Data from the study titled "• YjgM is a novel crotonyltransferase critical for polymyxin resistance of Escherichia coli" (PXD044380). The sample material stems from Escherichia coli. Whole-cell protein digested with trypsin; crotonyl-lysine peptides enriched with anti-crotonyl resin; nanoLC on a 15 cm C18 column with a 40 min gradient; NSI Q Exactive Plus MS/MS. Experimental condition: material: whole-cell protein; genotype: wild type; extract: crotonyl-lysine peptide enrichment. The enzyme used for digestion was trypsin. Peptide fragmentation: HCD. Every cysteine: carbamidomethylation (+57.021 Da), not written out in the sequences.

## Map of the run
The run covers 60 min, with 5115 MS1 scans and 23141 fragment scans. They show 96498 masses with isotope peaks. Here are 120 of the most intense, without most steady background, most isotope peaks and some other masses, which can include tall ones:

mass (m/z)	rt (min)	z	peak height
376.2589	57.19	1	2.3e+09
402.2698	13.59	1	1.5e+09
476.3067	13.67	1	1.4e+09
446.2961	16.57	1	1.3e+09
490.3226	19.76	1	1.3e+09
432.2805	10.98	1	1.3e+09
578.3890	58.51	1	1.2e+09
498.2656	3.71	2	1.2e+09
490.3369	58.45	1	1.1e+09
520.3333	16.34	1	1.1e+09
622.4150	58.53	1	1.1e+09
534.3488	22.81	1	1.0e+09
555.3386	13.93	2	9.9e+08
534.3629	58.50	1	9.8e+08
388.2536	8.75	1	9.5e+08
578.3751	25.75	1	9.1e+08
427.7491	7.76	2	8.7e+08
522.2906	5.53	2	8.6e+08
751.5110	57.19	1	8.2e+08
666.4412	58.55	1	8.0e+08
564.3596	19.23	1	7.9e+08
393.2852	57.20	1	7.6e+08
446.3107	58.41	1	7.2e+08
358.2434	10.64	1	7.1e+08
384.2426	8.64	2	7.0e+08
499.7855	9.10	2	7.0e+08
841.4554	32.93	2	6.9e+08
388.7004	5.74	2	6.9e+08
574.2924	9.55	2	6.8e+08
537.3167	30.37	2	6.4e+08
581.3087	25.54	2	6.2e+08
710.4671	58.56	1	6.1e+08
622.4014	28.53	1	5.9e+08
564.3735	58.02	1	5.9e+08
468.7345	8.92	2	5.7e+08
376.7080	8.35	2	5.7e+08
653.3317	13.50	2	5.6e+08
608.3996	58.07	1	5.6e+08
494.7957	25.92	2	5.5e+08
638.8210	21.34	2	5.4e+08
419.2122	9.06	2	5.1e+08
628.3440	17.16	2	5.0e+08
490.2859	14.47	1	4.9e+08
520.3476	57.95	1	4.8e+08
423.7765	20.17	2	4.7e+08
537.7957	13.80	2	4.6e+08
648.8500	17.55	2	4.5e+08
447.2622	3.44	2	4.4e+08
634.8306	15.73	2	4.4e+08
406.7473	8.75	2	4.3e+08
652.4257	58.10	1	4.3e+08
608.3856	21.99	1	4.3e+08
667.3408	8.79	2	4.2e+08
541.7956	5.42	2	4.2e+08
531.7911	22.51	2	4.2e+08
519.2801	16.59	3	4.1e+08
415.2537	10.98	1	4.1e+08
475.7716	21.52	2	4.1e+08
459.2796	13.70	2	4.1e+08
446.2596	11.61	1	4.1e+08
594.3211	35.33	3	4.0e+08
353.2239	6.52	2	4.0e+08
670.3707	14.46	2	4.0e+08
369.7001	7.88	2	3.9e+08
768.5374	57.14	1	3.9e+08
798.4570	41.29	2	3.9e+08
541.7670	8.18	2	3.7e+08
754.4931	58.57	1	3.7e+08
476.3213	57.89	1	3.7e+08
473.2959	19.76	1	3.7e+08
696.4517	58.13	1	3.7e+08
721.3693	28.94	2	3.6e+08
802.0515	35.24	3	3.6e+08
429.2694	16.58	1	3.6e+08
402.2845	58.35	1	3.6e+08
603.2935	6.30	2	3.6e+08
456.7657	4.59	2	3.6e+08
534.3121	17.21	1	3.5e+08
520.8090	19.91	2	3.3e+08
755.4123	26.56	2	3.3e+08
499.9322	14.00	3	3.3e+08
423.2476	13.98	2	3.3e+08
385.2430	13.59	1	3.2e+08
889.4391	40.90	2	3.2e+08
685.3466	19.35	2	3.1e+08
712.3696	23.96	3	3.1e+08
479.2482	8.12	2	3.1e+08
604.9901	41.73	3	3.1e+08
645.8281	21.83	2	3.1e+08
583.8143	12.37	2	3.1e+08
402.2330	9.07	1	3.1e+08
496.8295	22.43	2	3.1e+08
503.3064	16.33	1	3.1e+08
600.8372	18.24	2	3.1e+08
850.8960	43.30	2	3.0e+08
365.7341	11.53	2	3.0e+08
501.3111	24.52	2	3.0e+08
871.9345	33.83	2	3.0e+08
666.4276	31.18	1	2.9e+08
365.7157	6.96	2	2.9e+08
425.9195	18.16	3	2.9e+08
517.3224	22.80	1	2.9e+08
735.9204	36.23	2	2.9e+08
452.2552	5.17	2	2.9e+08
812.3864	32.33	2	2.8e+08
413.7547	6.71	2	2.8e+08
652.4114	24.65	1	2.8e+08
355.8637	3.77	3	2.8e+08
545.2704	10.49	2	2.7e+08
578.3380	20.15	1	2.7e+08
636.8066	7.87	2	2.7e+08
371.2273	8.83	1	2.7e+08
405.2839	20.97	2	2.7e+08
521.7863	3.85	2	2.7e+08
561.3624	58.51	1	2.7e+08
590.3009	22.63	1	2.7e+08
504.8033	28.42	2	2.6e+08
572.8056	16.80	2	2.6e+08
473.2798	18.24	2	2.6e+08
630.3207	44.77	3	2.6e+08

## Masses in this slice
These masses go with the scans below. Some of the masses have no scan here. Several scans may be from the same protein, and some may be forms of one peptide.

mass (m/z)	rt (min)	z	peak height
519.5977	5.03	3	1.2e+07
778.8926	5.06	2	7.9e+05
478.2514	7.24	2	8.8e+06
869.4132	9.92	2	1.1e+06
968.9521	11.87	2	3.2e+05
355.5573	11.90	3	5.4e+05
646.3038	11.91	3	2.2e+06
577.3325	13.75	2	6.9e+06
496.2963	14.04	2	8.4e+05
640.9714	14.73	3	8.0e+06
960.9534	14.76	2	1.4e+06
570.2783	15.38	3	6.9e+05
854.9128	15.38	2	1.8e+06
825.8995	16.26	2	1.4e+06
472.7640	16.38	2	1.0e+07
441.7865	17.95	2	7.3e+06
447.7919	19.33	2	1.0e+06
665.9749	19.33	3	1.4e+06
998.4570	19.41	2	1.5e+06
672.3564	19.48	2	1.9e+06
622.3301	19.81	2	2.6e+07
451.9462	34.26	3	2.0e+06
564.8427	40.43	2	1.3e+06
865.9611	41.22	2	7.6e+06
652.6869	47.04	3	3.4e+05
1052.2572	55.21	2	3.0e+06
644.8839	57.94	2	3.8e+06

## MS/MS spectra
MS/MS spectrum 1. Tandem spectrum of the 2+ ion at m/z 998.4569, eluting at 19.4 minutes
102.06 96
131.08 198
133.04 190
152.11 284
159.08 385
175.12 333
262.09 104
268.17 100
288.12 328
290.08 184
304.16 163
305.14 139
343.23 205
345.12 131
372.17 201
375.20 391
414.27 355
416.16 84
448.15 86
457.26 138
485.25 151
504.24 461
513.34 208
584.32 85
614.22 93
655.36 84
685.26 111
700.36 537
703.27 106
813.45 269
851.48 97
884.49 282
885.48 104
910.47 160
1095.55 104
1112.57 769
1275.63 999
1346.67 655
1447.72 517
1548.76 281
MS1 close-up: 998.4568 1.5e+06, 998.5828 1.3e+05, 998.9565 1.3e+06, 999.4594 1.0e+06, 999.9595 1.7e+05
Explained peaks: 1275.63 y10, 1112.57 y9, 1346.67 y11, 700.36 y5, 1447.72 y12, 504.24 y4, 375.20 y3, 159.08 b2, 175.12 y1, 288.12 b3, 884.49 y7, 1548.76 y13, 813.45 y6, 131.08 a2, 133.04 imm C(cam), 290.08 EC internal, 304.16 y2, 703.27 b7-H2O, 262.09 CT internal, 102.06 imm E, 448.15 b4
Candidate sequences:
1) SAECTTAYNNALK[+68.0262]EAER | 0.99
Protein: UPF0441 protein YgiB (ygiB, Q8XBP4)

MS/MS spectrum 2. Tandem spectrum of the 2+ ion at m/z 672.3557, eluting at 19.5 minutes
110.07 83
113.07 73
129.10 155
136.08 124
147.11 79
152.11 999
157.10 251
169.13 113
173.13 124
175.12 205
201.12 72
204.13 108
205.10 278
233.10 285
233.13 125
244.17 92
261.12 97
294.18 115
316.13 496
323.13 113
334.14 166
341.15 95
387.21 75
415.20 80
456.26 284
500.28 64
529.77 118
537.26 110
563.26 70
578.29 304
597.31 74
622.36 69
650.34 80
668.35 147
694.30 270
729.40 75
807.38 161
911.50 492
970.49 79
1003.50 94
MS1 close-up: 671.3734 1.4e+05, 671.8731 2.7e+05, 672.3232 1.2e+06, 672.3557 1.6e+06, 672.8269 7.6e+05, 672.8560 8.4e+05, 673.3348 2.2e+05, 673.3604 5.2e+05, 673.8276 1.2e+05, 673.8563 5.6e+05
Explained peaks: 316.13 b3-H2O, 911.50 y8, 233.10 b2, 456.26 y8++, 205.10 a2, 334.14 b3, 129.10 y1-H2O, 668.35 PK[+68.0262]TAMA internal, 244.17 y2, 415.20 b4-H2O, 147.11 y1, 597.31 PK[+68.0262]TAM internal
Candidate sequences:
1) TMTVPK[+68.0262]TAMAPK | 0.40
Protein: UPF0441 protein YgiB (ygiB, Q8XBP4), if the peptide is right

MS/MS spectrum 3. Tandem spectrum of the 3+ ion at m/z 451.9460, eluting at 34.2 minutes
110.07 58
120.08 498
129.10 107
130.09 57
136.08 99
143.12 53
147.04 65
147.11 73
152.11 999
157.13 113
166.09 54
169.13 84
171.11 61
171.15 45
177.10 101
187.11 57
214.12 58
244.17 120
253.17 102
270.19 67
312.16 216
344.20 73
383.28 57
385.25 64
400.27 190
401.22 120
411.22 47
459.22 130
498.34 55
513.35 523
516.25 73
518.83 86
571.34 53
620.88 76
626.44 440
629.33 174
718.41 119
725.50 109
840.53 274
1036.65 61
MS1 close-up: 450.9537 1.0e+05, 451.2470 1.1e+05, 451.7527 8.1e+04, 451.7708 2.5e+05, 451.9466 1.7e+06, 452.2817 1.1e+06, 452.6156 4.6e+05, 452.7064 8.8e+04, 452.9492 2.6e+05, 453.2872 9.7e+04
Explained peaks: 513.35 y4, 120.08 imm F, 626.44 y5, 840.53 y7, 312.16 K[+68.0262]D internal, 400.27 y3, 629.33 b5, 459.22 FK[+68.0262]D internal, 401.22 GFK[+68.0262] internal, 244.17 y2, 725.50 y6, 129.10 y1-H2O, 518.83 y8++, 620.88 y10++, 344.20 FK[+68.0262] internal, 516.25 GFK[+68.0262]D internal, 147.11 y1, 270.19 IR internal, 171.11 b2, 1036.65 y8, 383.28 LIR internal, 130.09 y1-NH3, 143.12 a2, 411.22 K[+68.0262]DV internal
Candidate sequences:
1) LGFK[+68.0262]DVLIRPK | 0.99
Protein: GMP reductase (guaC, Q8X984)

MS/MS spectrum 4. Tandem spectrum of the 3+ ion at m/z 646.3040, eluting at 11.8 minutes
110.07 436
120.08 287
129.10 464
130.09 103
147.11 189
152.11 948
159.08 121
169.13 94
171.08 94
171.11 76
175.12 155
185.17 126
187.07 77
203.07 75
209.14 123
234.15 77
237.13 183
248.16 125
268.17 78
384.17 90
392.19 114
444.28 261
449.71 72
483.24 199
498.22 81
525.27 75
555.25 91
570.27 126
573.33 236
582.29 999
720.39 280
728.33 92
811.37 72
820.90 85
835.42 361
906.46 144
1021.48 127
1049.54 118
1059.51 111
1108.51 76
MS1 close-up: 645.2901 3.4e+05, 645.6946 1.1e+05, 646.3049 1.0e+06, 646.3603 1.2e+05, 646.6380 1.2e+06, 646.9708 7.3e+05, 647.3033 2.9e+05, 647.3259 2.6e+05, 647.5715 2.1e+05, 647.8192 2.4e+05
Explained peaks: 129.10 y1-H2O, 110.07 imm H, 835.42 y6, 120.08 imm F, 720.39 y5, 444.28 y3, 573.33 y4, 483.24 b4, 147.11 y1, 237.13 b2, 906.46 y7, 1021.48 y8, 570.27 b5, 248.16 y2, 209.14 a2, 159.08 TG internal, 130.09 y1-NH3, 728.33 b7, 384.17 b3, 187.07 DA internal, 1108.51 y9, 203.07 SD internal, 449.71 b9-H2O++, 811.37 b8-H2O
Candidate sequences:
1) HVM[+15.9949]VSTGTSDADFEK[+68.0262]TK | 0.99
Protein: GMP reductase (guaC, Q8X984)

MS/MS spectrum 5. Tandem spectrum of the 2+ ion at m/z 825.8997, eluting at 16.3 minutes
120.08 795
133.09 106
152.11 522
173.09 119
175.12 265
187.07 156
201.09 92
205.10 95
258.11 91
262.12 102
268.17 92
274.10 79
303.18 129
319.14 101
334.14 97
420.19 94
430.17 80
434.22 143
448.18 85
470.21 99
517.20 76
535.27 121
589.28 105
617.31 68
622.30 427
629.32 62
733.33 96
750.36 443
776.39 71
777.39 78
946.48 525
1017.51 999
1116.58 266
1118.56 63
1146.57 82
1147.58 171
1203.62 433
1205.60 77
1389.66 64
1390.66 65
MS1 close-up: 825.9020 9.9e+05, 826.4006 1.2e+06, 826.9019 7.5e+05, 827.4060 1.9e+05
Explained peaks: 1017.51 y8, 120.08 imm F, 946.48 y7, 750.36 y6, 1203.62 y10, 622.30 y5, 1116.58 y9, 175.12 y1, 187.07 GE internal, 434.22 y3, 303.18 y2, 262.12 b3, 319.14 b4, 334.14 FGE internal, 733.33 y6-NH3, 205.10 GF internal, 420.19 a5, 268.17 AK[+68.0262] internal, 448.18 b5, 430.17 b5-H2O, 274.10 GES internal, 517.20 b6-H2O
Candidate sequences:
1) GGFGESVAK[+68.0262]QSTMQR | 0.99
Protein: UPF0441 protein YgiB (ygiB, Q8XBP4)

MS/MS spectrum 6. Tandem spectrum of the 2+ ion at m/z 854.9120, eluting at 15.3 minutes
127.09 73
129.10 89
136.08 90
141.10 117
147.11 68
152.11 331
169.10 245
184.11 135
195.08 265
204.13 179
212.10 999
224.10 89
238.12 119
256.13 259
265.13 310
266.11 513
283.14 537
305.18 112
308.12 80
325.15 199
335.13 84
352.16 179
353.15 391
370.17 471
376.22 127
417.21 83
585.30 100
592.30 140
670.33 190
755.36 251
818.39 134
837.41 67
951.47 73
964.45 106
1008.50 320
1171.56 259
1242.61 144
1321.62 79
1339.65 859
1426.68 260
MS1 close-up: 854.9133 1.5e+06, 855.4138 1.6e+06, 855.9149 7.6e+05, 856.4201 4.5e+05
Explained peaks: 212.10 b2, 1339.65 y12, 283.14 b3, 266.11 b3-NH3, 370.17 b4, 353.15 b4-NH3, 1008.50 y9, 265.13 b3-H2O, 195.08 b2-NH3, 1426.68 y13, 256.13 PAS internal, 1171.56 y10, 755.36 y7, 169.10 PA internal, 670.33 y12++, 204.13 y2, 352.16 b4-H2O, 1242.61 y11, 592.30 y6, 184.11 a2, 376.22 y4, 238.12 PAS-H2O internal, 141.10 PA-CO internal, 305.18 y3, 585.30 PAYGK[+68.0262] internal, 136.08 imm Y, 129.10 y1-H2O, 417.21 YGK[+68.0262] internal, 951.47 y8, 147.11 y1
Candidate sequences:
1) NPASPAYGK[+68.0262]YTDATGK | 0.99
Protein: UPF0441 protein YgiB (ygiB, Q8XBP4)

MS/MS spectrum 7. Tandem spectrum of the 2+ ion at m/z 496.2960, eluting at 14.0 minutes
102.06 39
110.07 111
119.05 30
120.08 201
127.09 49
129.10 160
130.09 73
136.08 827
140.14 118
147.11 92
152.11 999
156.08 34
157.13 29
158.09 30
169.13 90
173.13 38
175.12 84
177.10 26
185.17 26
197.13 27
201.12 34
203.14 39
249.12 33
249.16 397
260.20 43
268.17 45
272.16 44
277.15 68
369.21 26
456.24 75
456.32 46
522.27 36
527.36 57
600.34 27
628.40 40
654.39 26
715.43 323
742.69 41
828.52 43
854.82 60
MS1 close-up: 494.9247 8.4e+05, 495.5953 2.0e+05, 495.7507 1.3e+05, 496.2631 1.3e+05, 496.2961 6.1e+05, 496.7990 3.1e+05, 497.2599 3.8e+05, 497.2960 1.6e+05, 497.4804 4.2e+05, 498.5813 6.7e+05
Explained peaks: 136.08 imm Y, 249.16 a2, 715.43 y6, 129.10 y1-H2O, 147.11 y1, 456.24 STAK[+68.0262] internal, 130.09 y1-NH3, 277.15 b2, 527.36 y4, 456.32 y3, 268.17 AK[+68.0262] internal, 828.52 y7, 260.20 y2, 628.40 y5, 173.13 LS-CO internal, 201.12 LS internal, 369.21 TAK[+68.0262] internal
Candidate sequences:
1) YLSTAK[+68.0262]LK | 0.99
Protein: D-alanyl-D-alanine-carboxypeptidase/endopeptidase AmpH (ampH, P0AD71)

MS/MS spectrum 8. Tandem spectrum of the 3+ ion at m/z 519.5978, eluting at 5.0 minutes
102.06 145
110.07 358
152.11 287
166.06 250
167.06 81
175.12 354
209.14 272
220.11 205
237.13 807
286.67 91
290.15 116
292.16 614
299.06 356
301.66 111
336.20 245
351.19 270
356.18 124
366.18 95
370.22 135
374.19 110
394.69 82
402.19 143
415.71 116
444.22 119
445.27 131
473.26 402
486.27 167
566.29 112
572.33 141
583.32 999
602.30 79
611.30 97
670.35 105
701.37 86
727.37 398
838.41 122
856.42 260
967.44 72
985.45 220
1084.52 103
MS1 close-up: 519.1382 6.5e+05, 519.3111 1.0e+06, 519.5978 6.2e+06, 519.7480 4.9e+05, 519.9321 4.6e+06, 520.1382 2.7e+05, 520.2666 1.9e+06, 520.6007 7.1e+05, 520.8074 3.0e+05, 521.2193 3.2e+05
Explained peaks: 583.32 y4, 237.13 b2, 292.16 y4++, 473.26 b4, 727.37 y6, 110.07 imm H, 175.12 y1, 209.14 a2, 351.19 b6++, 856.42 y7, 336.20 b3, 985.45 y8, 486.27 y3, 102.06 imm E, 572.33 b5, 445.27 a4, 838.41 y7-H2O, 444.22 b8++, 290.15 y2, 415.71 b7++, 566.29 y4-NH3, 374.19 HVH internal, 670.35 y5, 1084.52 y9, 611.30 y10++, 366.18 HVE internal, 286.67 b5++, 701.37 b6, 602.30 y10-H2O++
Candidate sequences:
1) VHVHVEEGSPK[+68.0262]DR | 0.99
Protein: Universal stress protein F (uspF, P0A4P7)

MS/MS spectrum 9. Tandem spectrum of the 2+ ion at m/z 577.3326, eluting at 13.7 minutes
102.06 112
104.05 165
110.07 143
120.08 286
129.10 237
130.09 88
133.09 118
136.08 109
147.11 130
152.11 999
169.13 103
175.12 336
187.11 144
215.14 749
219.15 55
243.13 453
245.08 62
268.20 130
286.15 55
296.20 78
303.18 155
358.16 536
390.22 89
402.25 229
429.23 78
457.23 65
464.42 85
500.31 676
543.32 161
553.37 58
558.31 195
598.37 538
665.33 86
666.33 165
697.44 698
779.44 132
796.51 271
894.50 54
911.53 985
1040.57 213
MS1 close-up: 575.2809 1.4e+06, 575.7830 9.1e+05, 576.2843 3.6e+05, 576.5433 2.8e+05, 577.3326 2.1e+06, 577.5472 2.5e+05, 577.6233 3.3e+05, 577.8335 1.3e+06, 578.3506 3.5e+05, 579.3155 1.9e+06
Explained peaks: 911.53 y7, 215.14 a2, 697.44 y5, 598.37 y4, 358.16 b3, 243.13 b2, 175.12 y1, 796.51 y6, 402.25 y3, 1040.57 y8, 303.18 y2, 268.20 VK[+68.0262]-CO internal, 102.06 imm E, 296.20 VK[+68.0262] internal, 429.23 a4, 457.23 b4, 245.08 ED internal, 286.15 y2-NH3
Candidate sequences:
1) LEDVVK[+68.0262]VQR | 0.99
Protein: Acetolactate synthase isozyme 1 small subunit (ilvN, P0ADG0)

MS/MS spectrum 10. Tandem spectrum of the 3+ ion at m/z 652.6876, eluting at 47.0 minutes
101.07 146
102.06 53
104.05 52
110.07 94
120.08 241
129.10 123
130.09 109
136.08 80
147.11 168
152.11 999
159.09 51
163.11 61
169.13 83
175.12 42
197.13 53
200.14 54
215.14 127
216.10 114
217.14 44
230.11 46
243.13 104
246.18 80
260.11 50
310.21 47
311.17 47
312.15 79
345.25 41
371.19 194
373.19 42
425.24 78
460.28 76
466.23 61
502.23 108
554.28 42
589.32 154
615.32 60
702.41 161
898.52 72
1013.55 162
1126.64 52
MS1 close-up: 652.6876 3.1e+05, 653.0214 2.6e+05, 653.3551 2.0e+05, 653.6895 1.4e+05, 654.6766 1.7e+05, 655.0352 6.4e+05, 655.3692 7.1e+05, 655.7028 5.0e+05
Explained peaks: 371.19 b3, 147.11 y1, 1013.55 y8, 702.41 y6, 589.32 y5, 101.07 imm Q, 215.14 a2, 129.10 y1-H2O, 130.09 y1-NH3, 502.23 b4, 243.13 b2, 246.18 y2, 425.24 IDK[+68.0262] internal, 460.28 y4, 898.52 y7, 615.32 b5, 102.06 imm E, 1126.64 y9, 104.05 imm M, 373.19 QMI internal, 554.28 DK[+68.0262]LE internal, 345.25 y3
Candidate sequences:
1) LEQMISQIDK[+68.0262]LEDVVK | 0.90
Protein: Acetolactate synthase isozyme 1 small subunit (ilvN, P0ADG0)

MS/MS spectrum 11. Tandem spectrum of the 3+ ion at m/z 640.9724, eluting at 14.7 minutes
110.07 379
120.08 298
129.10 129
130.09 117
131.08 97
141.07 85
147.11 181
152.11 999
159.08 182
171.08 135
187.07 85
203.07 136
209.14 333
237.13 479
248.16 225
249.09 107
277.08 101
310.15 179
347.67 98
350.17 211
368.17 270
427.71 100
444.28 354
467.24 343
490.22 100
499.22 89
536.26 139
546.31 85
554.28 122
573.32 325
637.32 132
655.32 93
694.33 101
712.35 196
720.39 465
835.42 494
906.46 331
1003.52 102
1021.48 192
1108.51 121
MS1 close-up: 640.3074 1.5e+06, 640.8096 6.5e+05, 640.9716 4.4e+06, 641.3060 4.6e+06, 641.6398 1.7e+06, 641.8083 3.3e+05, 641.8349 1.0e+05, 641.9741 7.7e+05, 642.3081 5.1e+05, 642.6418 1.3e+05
Against scan 4, the neutral mass is about 15.99 Da lighter. Shared peaks include that scan's y2, y3, y4, y5, y6, y7, y8 and y9. Moved by the same mass: scan 4's b3 to 368.17, b4 to 467.24, b5 to 554.28, b7 to 712.35.
Explained peaks: 835.42 y6, 237.13 b2, 720.39 y5, 110.07 imm H, 444.28 y3, 467.24 b4, 209.14 a2, 906.46 y7, 573.32 y4, 120.08 imm F, 368.17 b3, 248.16 y2, 350.17 b3-H2O, 712.35 b7, 1021.48 y8, 159.08 TG internal, 147.11 y1, 536.26 b5-H2O, 203.07 SD internal, 637.32 b6-H2O, 129.10 y1-H2O, 554.28 b5, 1108.51 y9, 130.09 y1-NH3, 694.33 b7-H2O, 347.67 b7-H2O++, 131.08 TG-CO internal, 655.32 b6, 499.22 b10-H2O++, 187.07 DA internal, 141.07 TG-H2O internal
Candidate sequences:
1) HVMVSTGTSDADFEK[+68.0262]TK | 0.99
Protein: GMP reductase (guaC, Q8X984)

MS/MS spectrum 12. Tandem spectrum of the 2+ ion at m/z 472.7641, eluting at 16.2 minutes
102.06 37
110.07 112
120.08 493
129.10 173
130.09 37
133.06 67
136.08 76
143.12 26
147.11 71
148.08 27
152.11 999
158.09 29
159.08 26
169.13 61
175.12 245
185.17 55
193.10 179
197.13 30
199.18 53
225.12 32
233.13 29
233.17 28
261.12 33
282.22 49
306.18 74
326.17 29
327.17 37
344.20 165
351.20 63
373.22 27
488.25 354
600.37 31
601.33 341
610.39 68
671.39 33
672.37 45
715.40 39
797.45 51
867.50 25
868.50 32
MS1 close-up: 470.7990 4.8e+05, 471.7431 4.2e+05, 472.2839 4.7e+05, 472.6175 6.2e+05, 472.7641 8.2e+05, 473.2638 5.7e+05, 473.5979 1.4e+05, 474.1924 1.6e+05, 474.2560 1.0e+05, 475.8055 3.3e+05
Explained peaks: 120.08 imm F, 488.25 y4, 601.33 y5, 175.12 y1, 344.20 b2, 797.45 y6, 327.17 b2-NH3, 158.09 y1-NH3
Candidate sequences:
1) FK[+68.0262]LPTDR | 0.98
Protein: Universal stress protein F (uspF, P0A4P7)

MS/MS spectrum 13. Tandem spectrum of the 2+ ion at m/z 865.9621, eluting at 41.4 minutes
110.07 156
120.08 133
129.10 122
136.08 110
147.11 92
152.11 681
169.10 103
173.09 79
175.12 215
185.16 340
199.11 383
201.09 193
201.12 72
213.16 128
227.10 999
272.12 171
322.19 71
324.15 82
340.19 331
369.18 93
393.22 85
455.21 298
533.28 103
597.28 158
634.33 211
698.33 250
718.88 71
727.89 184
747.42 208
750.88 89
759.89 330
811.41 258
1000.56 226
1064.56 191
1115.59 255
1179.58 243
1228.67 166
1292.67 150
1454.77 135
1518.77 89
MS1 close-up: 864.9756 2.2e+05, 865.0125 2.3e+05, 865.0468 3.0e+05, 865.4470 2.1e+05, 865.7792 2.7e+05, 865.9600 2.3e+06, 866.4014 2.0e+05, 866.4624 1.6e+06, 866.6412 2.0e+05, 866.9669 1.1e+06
Explained peaks: no assignments
Candidate sequences: not identified

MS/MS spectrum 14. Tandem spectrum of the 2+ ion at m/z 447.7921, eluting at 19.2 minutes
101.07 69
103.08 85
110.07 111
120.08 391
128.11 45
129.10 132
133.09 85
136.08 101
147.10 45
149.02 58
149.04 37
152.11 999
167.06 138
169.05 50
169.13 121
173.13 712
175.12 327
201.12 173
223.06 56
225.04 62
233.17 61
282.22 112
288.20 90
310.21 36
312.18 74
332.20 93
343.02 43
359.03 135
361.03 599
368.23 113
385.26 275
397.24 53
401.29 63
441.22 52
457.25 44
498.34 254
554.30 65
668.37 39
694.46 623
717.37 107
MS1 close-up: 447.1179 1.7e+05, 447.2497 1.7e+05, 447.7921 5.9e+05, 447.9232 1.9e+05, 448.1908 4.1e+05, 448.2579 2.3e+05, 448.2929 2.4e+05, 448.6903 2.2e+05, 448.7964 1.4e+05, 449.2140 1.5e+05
Explained peaks: 173.13 a2, 694.46 y5, 175.12 y1, 385.26 y3, 498.34 y4, 201.12 b2, 368.23 y3-NH3, 288.20 y2, 397.24 b3
Candidate sequences:
1) TVK[+68.0262]LPLR | 0.99
Protein: GMP reductase (guaC, Q8X984)

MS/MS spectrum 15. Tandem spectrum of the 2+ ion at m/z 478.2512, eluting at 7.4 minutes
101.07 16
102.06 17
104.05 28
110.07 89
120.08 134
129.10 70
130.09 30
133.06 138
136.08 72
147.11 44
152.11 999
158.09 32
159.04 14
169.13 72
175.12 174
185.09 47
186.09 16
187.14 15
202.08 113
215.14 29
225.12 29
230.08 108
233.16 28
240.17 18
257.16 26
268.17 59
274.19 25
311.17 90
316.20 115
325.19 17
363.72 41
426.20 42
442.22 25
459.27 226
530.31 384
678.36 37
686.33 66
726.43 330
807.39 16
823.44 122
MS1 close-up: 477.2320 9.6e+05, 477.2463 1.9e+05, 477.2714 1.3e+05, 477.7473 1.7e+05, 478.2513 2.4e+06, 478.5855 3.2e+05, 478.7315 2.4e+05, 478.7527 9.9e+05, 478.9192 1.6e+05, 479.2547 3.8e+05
Explained peaks: no assignments
Candidate sequences: no peptide assigned

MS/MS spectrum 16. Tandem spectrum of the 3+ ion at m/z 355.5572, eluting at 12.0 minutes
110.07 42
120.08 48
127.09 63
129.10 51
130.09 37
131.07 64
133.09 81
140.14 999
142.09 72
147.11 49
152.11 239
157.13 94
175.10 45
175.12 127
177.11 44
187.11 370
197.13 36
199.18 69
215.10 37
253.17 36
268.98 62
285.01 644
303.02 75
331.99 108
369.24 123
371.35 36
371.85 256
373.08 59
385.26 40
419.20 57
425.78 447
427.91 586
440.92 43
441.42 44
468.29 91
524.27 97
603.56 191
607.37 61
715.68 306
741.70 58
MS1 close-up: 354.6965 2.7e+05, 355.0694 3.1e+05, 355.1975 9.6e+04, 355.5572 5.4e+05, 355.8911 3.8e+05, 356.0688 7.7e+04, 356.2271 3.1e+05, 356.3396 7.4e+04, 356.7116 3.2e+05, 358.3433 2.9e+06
Explained peaks: 425.78 y6++, 187.11 a2, 175.12 y1, 369.24 y5++, 468.29 y3, 607.37 y4-NH3, 215.10 b2
Candidate sequences:
1) DVLIRPK[+68.0262]R | 0.99
Protein: GMP reductase (guaC, Q8X984)

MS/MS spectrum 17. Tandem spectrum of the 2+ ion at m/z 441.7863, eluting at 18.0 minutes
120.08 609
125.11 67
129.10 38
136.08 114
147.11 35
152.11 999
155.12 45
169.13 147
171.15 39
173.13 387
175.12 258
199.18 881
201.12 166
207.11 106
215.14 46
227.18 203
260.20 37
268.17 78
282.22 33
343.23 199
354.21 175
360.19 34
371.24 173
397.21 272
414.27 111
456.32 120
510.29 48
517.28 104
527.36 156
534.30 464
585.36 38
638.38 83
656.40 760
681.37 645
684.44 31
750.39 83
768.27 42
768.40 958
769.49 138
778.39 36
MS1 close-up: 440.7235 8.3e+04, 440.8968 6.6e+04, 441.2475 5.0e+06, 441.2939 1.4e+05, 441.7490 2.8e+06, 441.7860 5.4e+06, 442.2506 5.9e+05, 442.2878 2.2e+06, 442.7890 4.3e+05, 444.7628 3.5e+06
Explained peaks: 199.18 a2, 656.40 y5, 227.18 b2, 343.23 y2, 527.36 y4, 414.27 y3, 510.29 ELAK[+68.0262] internal, 129.10 y1-H2O, 147.11 y1
Candidate sequences:
1) ILELAK[+68.0262]K | 0.95
Protein: Universal stress protein F (uspF, P0A4P7)

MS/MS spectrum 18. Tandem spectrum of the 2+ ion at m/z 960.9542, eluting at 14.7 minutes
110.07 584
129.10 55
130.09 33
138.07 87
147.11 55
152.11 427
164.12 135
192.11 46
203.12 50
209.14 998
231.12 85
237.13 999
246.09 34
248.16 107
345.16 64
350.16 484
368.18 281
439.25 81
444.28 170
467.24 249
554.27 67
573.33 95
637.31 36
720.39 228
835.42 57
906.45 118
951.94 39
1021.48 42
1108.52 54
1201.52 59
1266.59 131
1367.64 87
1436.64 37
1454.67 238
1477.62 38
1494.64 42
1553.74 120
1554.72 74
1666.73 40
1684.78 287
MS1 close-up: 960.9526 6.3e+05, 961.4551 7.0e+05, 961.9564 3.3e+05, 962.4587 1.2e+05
The same neutral mass as scan 11, at another charge and at about the same time. Shared peaks include that scan's y2, y3, y4, y5, y6, y7, y8 and y9.
Explained peaks: 237.13 b2, 209.14 a2, 110.07 imm H, 350.16 b3-H2O, 1684.78 y15, 368.18 b3, 467.24 b4, 1454.67 y13, 720.39 y5, 444.28 y3, 1266.59 y11, 1553.74 y14, 906.45 y7, 248.16 y2, 573.33 y4, 1367.64 y12, 231.12 VM internal, 439.25 a4, 554.27 b5, 1201.52 b12, 835.42 y6, 129.10 y1-H2O, 147.11 y1, 1108.52 y9, 203.12 VM-CO internal, 1021.48 y8, 951.94 precursor-H2O++, 1477.62 b14, 637.31 b6-H2O, 130.09 y1-NH3
Candidate sequences:
1) HVMVSTGTSDADFEK[+68.0262]TK | 0.99
Protein: GMP reductase (guaC, Q8X984)

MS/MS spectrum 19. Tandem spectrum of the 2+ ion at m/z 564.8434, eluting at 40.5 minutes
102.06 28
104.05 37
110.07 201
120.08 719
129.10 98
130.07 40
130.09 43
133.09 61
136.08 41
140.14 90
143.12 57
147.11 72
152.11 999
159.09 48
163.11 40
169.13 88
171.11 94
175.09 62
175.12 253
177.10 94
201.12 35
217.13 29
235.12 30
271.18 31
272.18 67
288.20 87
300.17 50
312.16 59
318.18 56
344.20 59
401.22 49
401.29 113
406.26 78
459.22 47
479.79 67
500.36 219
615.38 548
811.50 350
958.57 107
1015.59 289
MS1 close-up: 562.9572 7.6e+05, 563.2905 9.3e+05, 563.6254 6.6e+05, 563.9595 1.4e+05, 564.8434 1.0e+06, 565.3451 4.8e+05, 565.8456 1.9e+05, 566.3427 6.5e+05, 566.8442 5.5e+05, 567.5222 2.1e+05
Against scan 3, this peptide measures about 225.14 Da lighter. Recurring here: that scan's b2. Shifted by that mass: that scan's y3 to 175.12 (y1 here), y4 to 288.20 (y2 here), y5 to 401.29 (y3 here), y6 to 500.36 (y4 here), y7 to 615.38 (y5 here).
Explained peaks: 120.08 imm F, 615.38 y5, 811.50 y6, 1015.59 y8, 175.12 y1, 500.36 y4, 401.29 y3, 958.57 y7, 171.11 b2, 288.20 y2, 406.26 y6++, 479.79 y7++, 312.16 K[+68.0262]D internal, 344.20 FK[+68.0262] internal, 143.12 a2, 318.18 b3, 300.17 b3-H2O, 401.22 GFK[+68.0262] internal, 459.22 FK[+68.0262]D internal, 271.18 y2-NH3
Candidate sequences:
1) LGFK[+68.0262]DVLIR | 0.90
Protein: GMP reductase (guaC, Q8X984)

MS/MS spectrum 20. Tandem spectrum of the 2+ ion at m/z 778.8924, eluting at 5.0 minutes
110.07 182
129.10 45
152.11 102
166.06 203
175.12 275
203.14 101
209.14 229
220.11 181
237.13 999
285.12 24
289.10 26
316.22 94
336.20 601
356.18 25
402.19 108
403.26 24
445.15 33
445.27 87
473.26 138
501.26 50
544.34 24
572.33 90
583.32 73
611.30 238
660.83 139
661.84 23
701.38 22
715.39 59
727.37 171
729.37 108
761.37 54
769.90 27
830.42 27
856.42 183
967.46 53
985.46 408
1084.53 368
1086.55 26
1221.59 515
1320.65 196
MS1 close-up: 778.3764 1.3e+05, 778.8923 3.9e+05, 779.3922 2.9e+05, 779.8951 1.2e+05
The same neutral mass as scan 8, at another charge and at about the same time. Shared peaks include that scan's b6, y1, y4, y6, y7, y8, y9 and y10++.
Explained peaks: 237.13 b2, 336.20 b3, 1221.59 y10, 985.46 y8, 1084.53 y9, 175.12 y1, 611.30 y10++, 209.14 a2, 1320.65 y11, 856.42 y7, 110.07 imm H, 727.37 y6, 660.83 y11++, 473.26 b4, 729.37 y12++, 572.33 b5, 445.27 a4, 583.32 y4, 967.46 y8-H2O, 830.42 b7, 769.90 precursor-H2O++, 544.34 a5, 701.38 b6
Candidate sequences:
1) VHVHVEEGSPK[+68.0262]DR | 0.99
Protein: Universal stress protein F (uspF, P0A4P7)

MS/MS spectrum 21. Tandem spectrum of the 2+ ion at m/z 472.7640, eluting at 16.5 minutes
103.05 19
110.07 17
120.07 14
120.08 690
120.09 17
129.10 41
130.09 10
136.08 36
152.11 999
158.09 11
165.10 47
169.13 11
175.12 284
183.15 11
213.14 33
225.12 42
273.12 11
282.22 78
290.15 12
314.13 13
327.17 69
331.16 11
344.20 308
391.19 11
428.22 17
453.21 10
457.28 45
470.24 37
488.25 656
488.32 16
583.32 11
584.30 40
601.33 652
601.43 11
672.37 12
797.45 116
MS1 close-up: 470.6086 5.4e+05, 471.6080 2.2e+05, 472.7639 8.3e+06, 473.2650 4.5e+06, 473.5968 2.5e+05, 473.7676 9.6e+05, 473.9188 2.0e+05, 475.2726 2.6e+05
Same precursor as scan 12 and at about the same time. Recurring here: scan 12's b2, y1, y4, y5 and y6.
Explained peaks: 120.08 imm F, 488.25 y4, 601.33 y5, 344.20 b2, 175.12 y1, 797.45 y6, 327.17 b2-NH3, 457.28 b3, 584.30 y5-NH3, 470.24 y4-H2O, 314.13 PTD internal, 290.15 y2, 583.32 y5-H2O, 391.19 y3, 158.09 y1-NH3, 273.12 y2-NH3
Candidate sequences:
1) FK[+68.0262]LPTDR | 0.99
Protein: Universal stress protein F (uspF, P0A4P7)

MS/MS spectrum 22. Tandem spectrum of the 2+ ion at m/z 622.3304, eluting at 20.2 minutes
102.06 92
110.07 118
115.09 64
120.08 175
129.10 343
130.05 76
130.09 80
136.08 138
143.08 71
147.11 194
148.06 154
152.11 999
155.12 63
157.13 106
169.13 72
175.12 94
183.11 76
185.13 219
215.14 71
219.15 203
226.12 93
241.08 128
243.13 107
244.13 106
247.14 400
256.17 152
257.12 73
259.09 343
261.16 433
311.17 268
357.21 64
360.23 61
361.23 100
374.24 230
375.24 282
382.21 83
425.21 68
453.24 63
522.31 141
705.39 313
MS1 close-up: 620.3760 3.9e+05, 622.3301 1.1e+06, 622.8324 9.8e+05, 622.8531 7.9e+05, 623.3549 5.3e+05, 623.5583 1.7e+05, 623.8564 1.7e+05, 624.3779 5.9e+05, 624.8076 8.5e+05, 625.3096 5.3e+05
Explained peaks: no assignments
Candidate sequences: unknown

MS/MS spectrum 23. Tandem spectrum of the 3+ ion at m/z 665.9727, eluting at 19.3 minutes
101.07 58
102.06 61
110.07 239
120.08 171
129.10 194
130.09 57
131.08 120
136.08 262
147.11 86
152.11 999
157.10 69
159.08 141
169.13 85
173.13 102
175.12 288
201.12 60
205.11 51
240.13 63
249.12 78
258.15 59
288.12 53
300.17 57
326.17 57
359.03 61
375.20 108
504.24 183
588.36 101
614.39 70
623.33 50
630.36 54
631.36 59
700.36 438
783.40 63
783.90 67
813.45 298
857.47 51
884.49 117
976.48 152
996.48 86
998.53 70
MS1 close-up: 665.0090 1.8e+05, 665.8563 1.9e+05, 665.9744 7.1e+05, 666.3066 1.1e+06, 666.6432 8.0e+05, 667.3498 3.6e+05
Same neutral mass as scan 1, in a different charge state and at about the same time. The peaks in common include that scan's b2, b3, y1, y3, y4, y5, y6 and y7.
Explained peaks: 700.36 y5, 813.45 y6, 175.12 y1, 136.08 imm Y, 504.24 y4, 159.08 b2, 131.08 a2, 884.49 y7, 375.20 y3, 998.53 y8, 102.06 imm E, 288.12 b3
Candidate sequences:
1) SAECTTAYNNALK[+68.0262]EAER | 0.99
Protein: UPF0441 protein YgiB (ygiB, Q8XBP4)

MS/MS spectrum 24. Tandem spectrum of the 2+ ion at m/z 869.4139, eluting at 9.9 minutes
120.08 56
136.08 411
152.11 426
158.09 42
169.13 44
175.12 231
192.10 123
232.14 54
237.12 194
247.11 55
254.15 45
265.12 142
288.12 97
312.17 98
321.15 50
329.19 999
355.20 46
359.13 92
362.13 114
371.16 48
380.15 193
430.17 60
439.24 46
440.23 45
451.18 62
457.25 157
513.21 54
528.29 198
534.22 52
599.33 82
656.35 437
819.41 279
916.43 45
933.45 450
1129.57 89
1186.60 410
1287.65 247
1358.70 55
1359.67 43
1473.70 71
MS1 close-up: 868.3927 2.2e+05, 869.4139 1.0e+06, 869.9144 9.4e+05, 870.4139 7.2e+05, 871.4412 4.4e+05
Explained peaks: 329.19 y3, 933.45 y9, 656.35 y7, 136.08 imm Y, 1186.60 y11, 819.41 y8, 1287.65 y12, 175.12 y1, 528.29 y5, 237.12 a2, 380.15 b3, 457.25 y4, 265.12 b2, 362.13 b3-H2O, 312.17 y3-NH3, 288.12 TDA internal, 1129.57 y10, 599.33 y6, 1473.70 y14, 451.18 b4, 247.11 b2-H2O, 232.14 y2, 534.22 b5-H2O, 355.20 TGK[+68.0262] internal, 439.24 y4-H2O, 916.43 y9-NH3, 440.23 y4-NH3, 254.15 GK[+68.0262] internal, 158.09 y1-NH3
Candidate sequences:
1) YTDATGK[+68.0262]NYGAAQPGR | 0.99
Protein: UPF0441 protein YgiB (ygiB, Q8XBP4)

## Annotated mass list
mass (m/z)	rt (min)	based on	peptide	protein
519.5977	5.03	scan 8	VHVHVEEGSPK[+68.0262]DR	uspF
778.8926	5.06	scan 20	VHVHVEEGSPK[+68.0262]DR	uspF
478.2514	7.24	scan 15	unknown	-
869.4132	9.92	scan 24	YTDATGK[+68.0262]NYGAAQPGR	ygiB
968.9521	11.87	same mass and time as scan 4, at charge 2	HVM[+15.9949]VSTGTSDADFEK[+68.0262]TK	guaC
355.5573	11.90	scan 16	DVLIRPK[+68.0262]R	guaC
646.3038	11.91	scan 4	HVM[+15.9949]VSTGTSDADFEK[+68.0262]TK	guaC
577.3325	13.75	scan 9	LEDVVK[+68.0262]VQR	ilvN
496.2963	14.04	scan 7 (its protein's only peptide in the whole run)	YLSTAK[+68.0262]LK	ampH (rests on one peptide)
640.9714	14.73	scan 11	HVMVSTGTSDADFEK[+68.0262]TK	guaC
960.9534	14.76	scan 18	HVMVSTGTSDADFEK[+68.0262]TK	guaC
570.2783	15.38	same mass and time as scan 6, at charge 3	NPASPAYGK[+68.0262]YTDATGK	ygiB
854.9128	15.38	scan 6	NPASPAYGK[+68.0262]YTDATGK	ygiB
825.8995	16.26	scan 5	GGFGESVAK[+68.0262]QSTMQR	ygiB
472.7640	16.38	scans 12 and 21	FK[+68.0262]LPTDR	uspF
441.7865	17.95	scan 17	ILELAK[+68.0262]K	uspF
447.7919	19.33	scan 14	TVK[+68.0262]LPLR	guaC
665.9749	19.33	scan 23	SAECTTAYNNALK[+68.0262]EAER	ygiB
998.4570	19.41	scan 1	SAECTTAYNNALK[+68.0262]EAER	ygiB
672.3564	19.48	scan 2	TMTVPK[+68.0262]TAMAPK (only a guess)	ygiB, if the peptide is right
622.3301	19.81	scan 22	unknown	-
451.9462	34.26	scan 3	LGFK[+68.0262]DVLIRPK	guaC
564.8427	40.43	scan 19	LGFK[+68.0262]DVLIR	guaC
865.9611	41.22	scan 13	unknown	-
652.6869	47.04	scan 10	LEQMISQIDK[+68.0262]LEDVVK	ilvN
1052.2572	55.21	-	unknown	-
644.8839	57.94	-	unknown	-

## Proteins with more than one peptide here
- Scans 1, 5, 6, 23 and 24: 4 peptides of UPF0441 protein YgiB (ygiB, Q8XBP4). These scans cover residues 61-77, 151-175 and 197-211 of its 223 residues. Scan 2 may belong here too.
- Scans 3, 4, 11, 14, 16, 18 and 19: 5 peptides of GMP reductase (guaC, Q8X984). These scans cover residues 9-20, 98-114 and 292-298 of its 347 residues.
- Scans 8, 12, 17, 20 and 21: 3 peptides of Universal stress protein F (uspF, P0A4P7). These scans cover residues 79-105 of its 144 residues.
- Scans 9 and 10: 2 peptides of Acetolactate synthase isozyme 1 small subunit (ilvN, P0ADG0). These scans cover residues 62-80 of its 96 residues.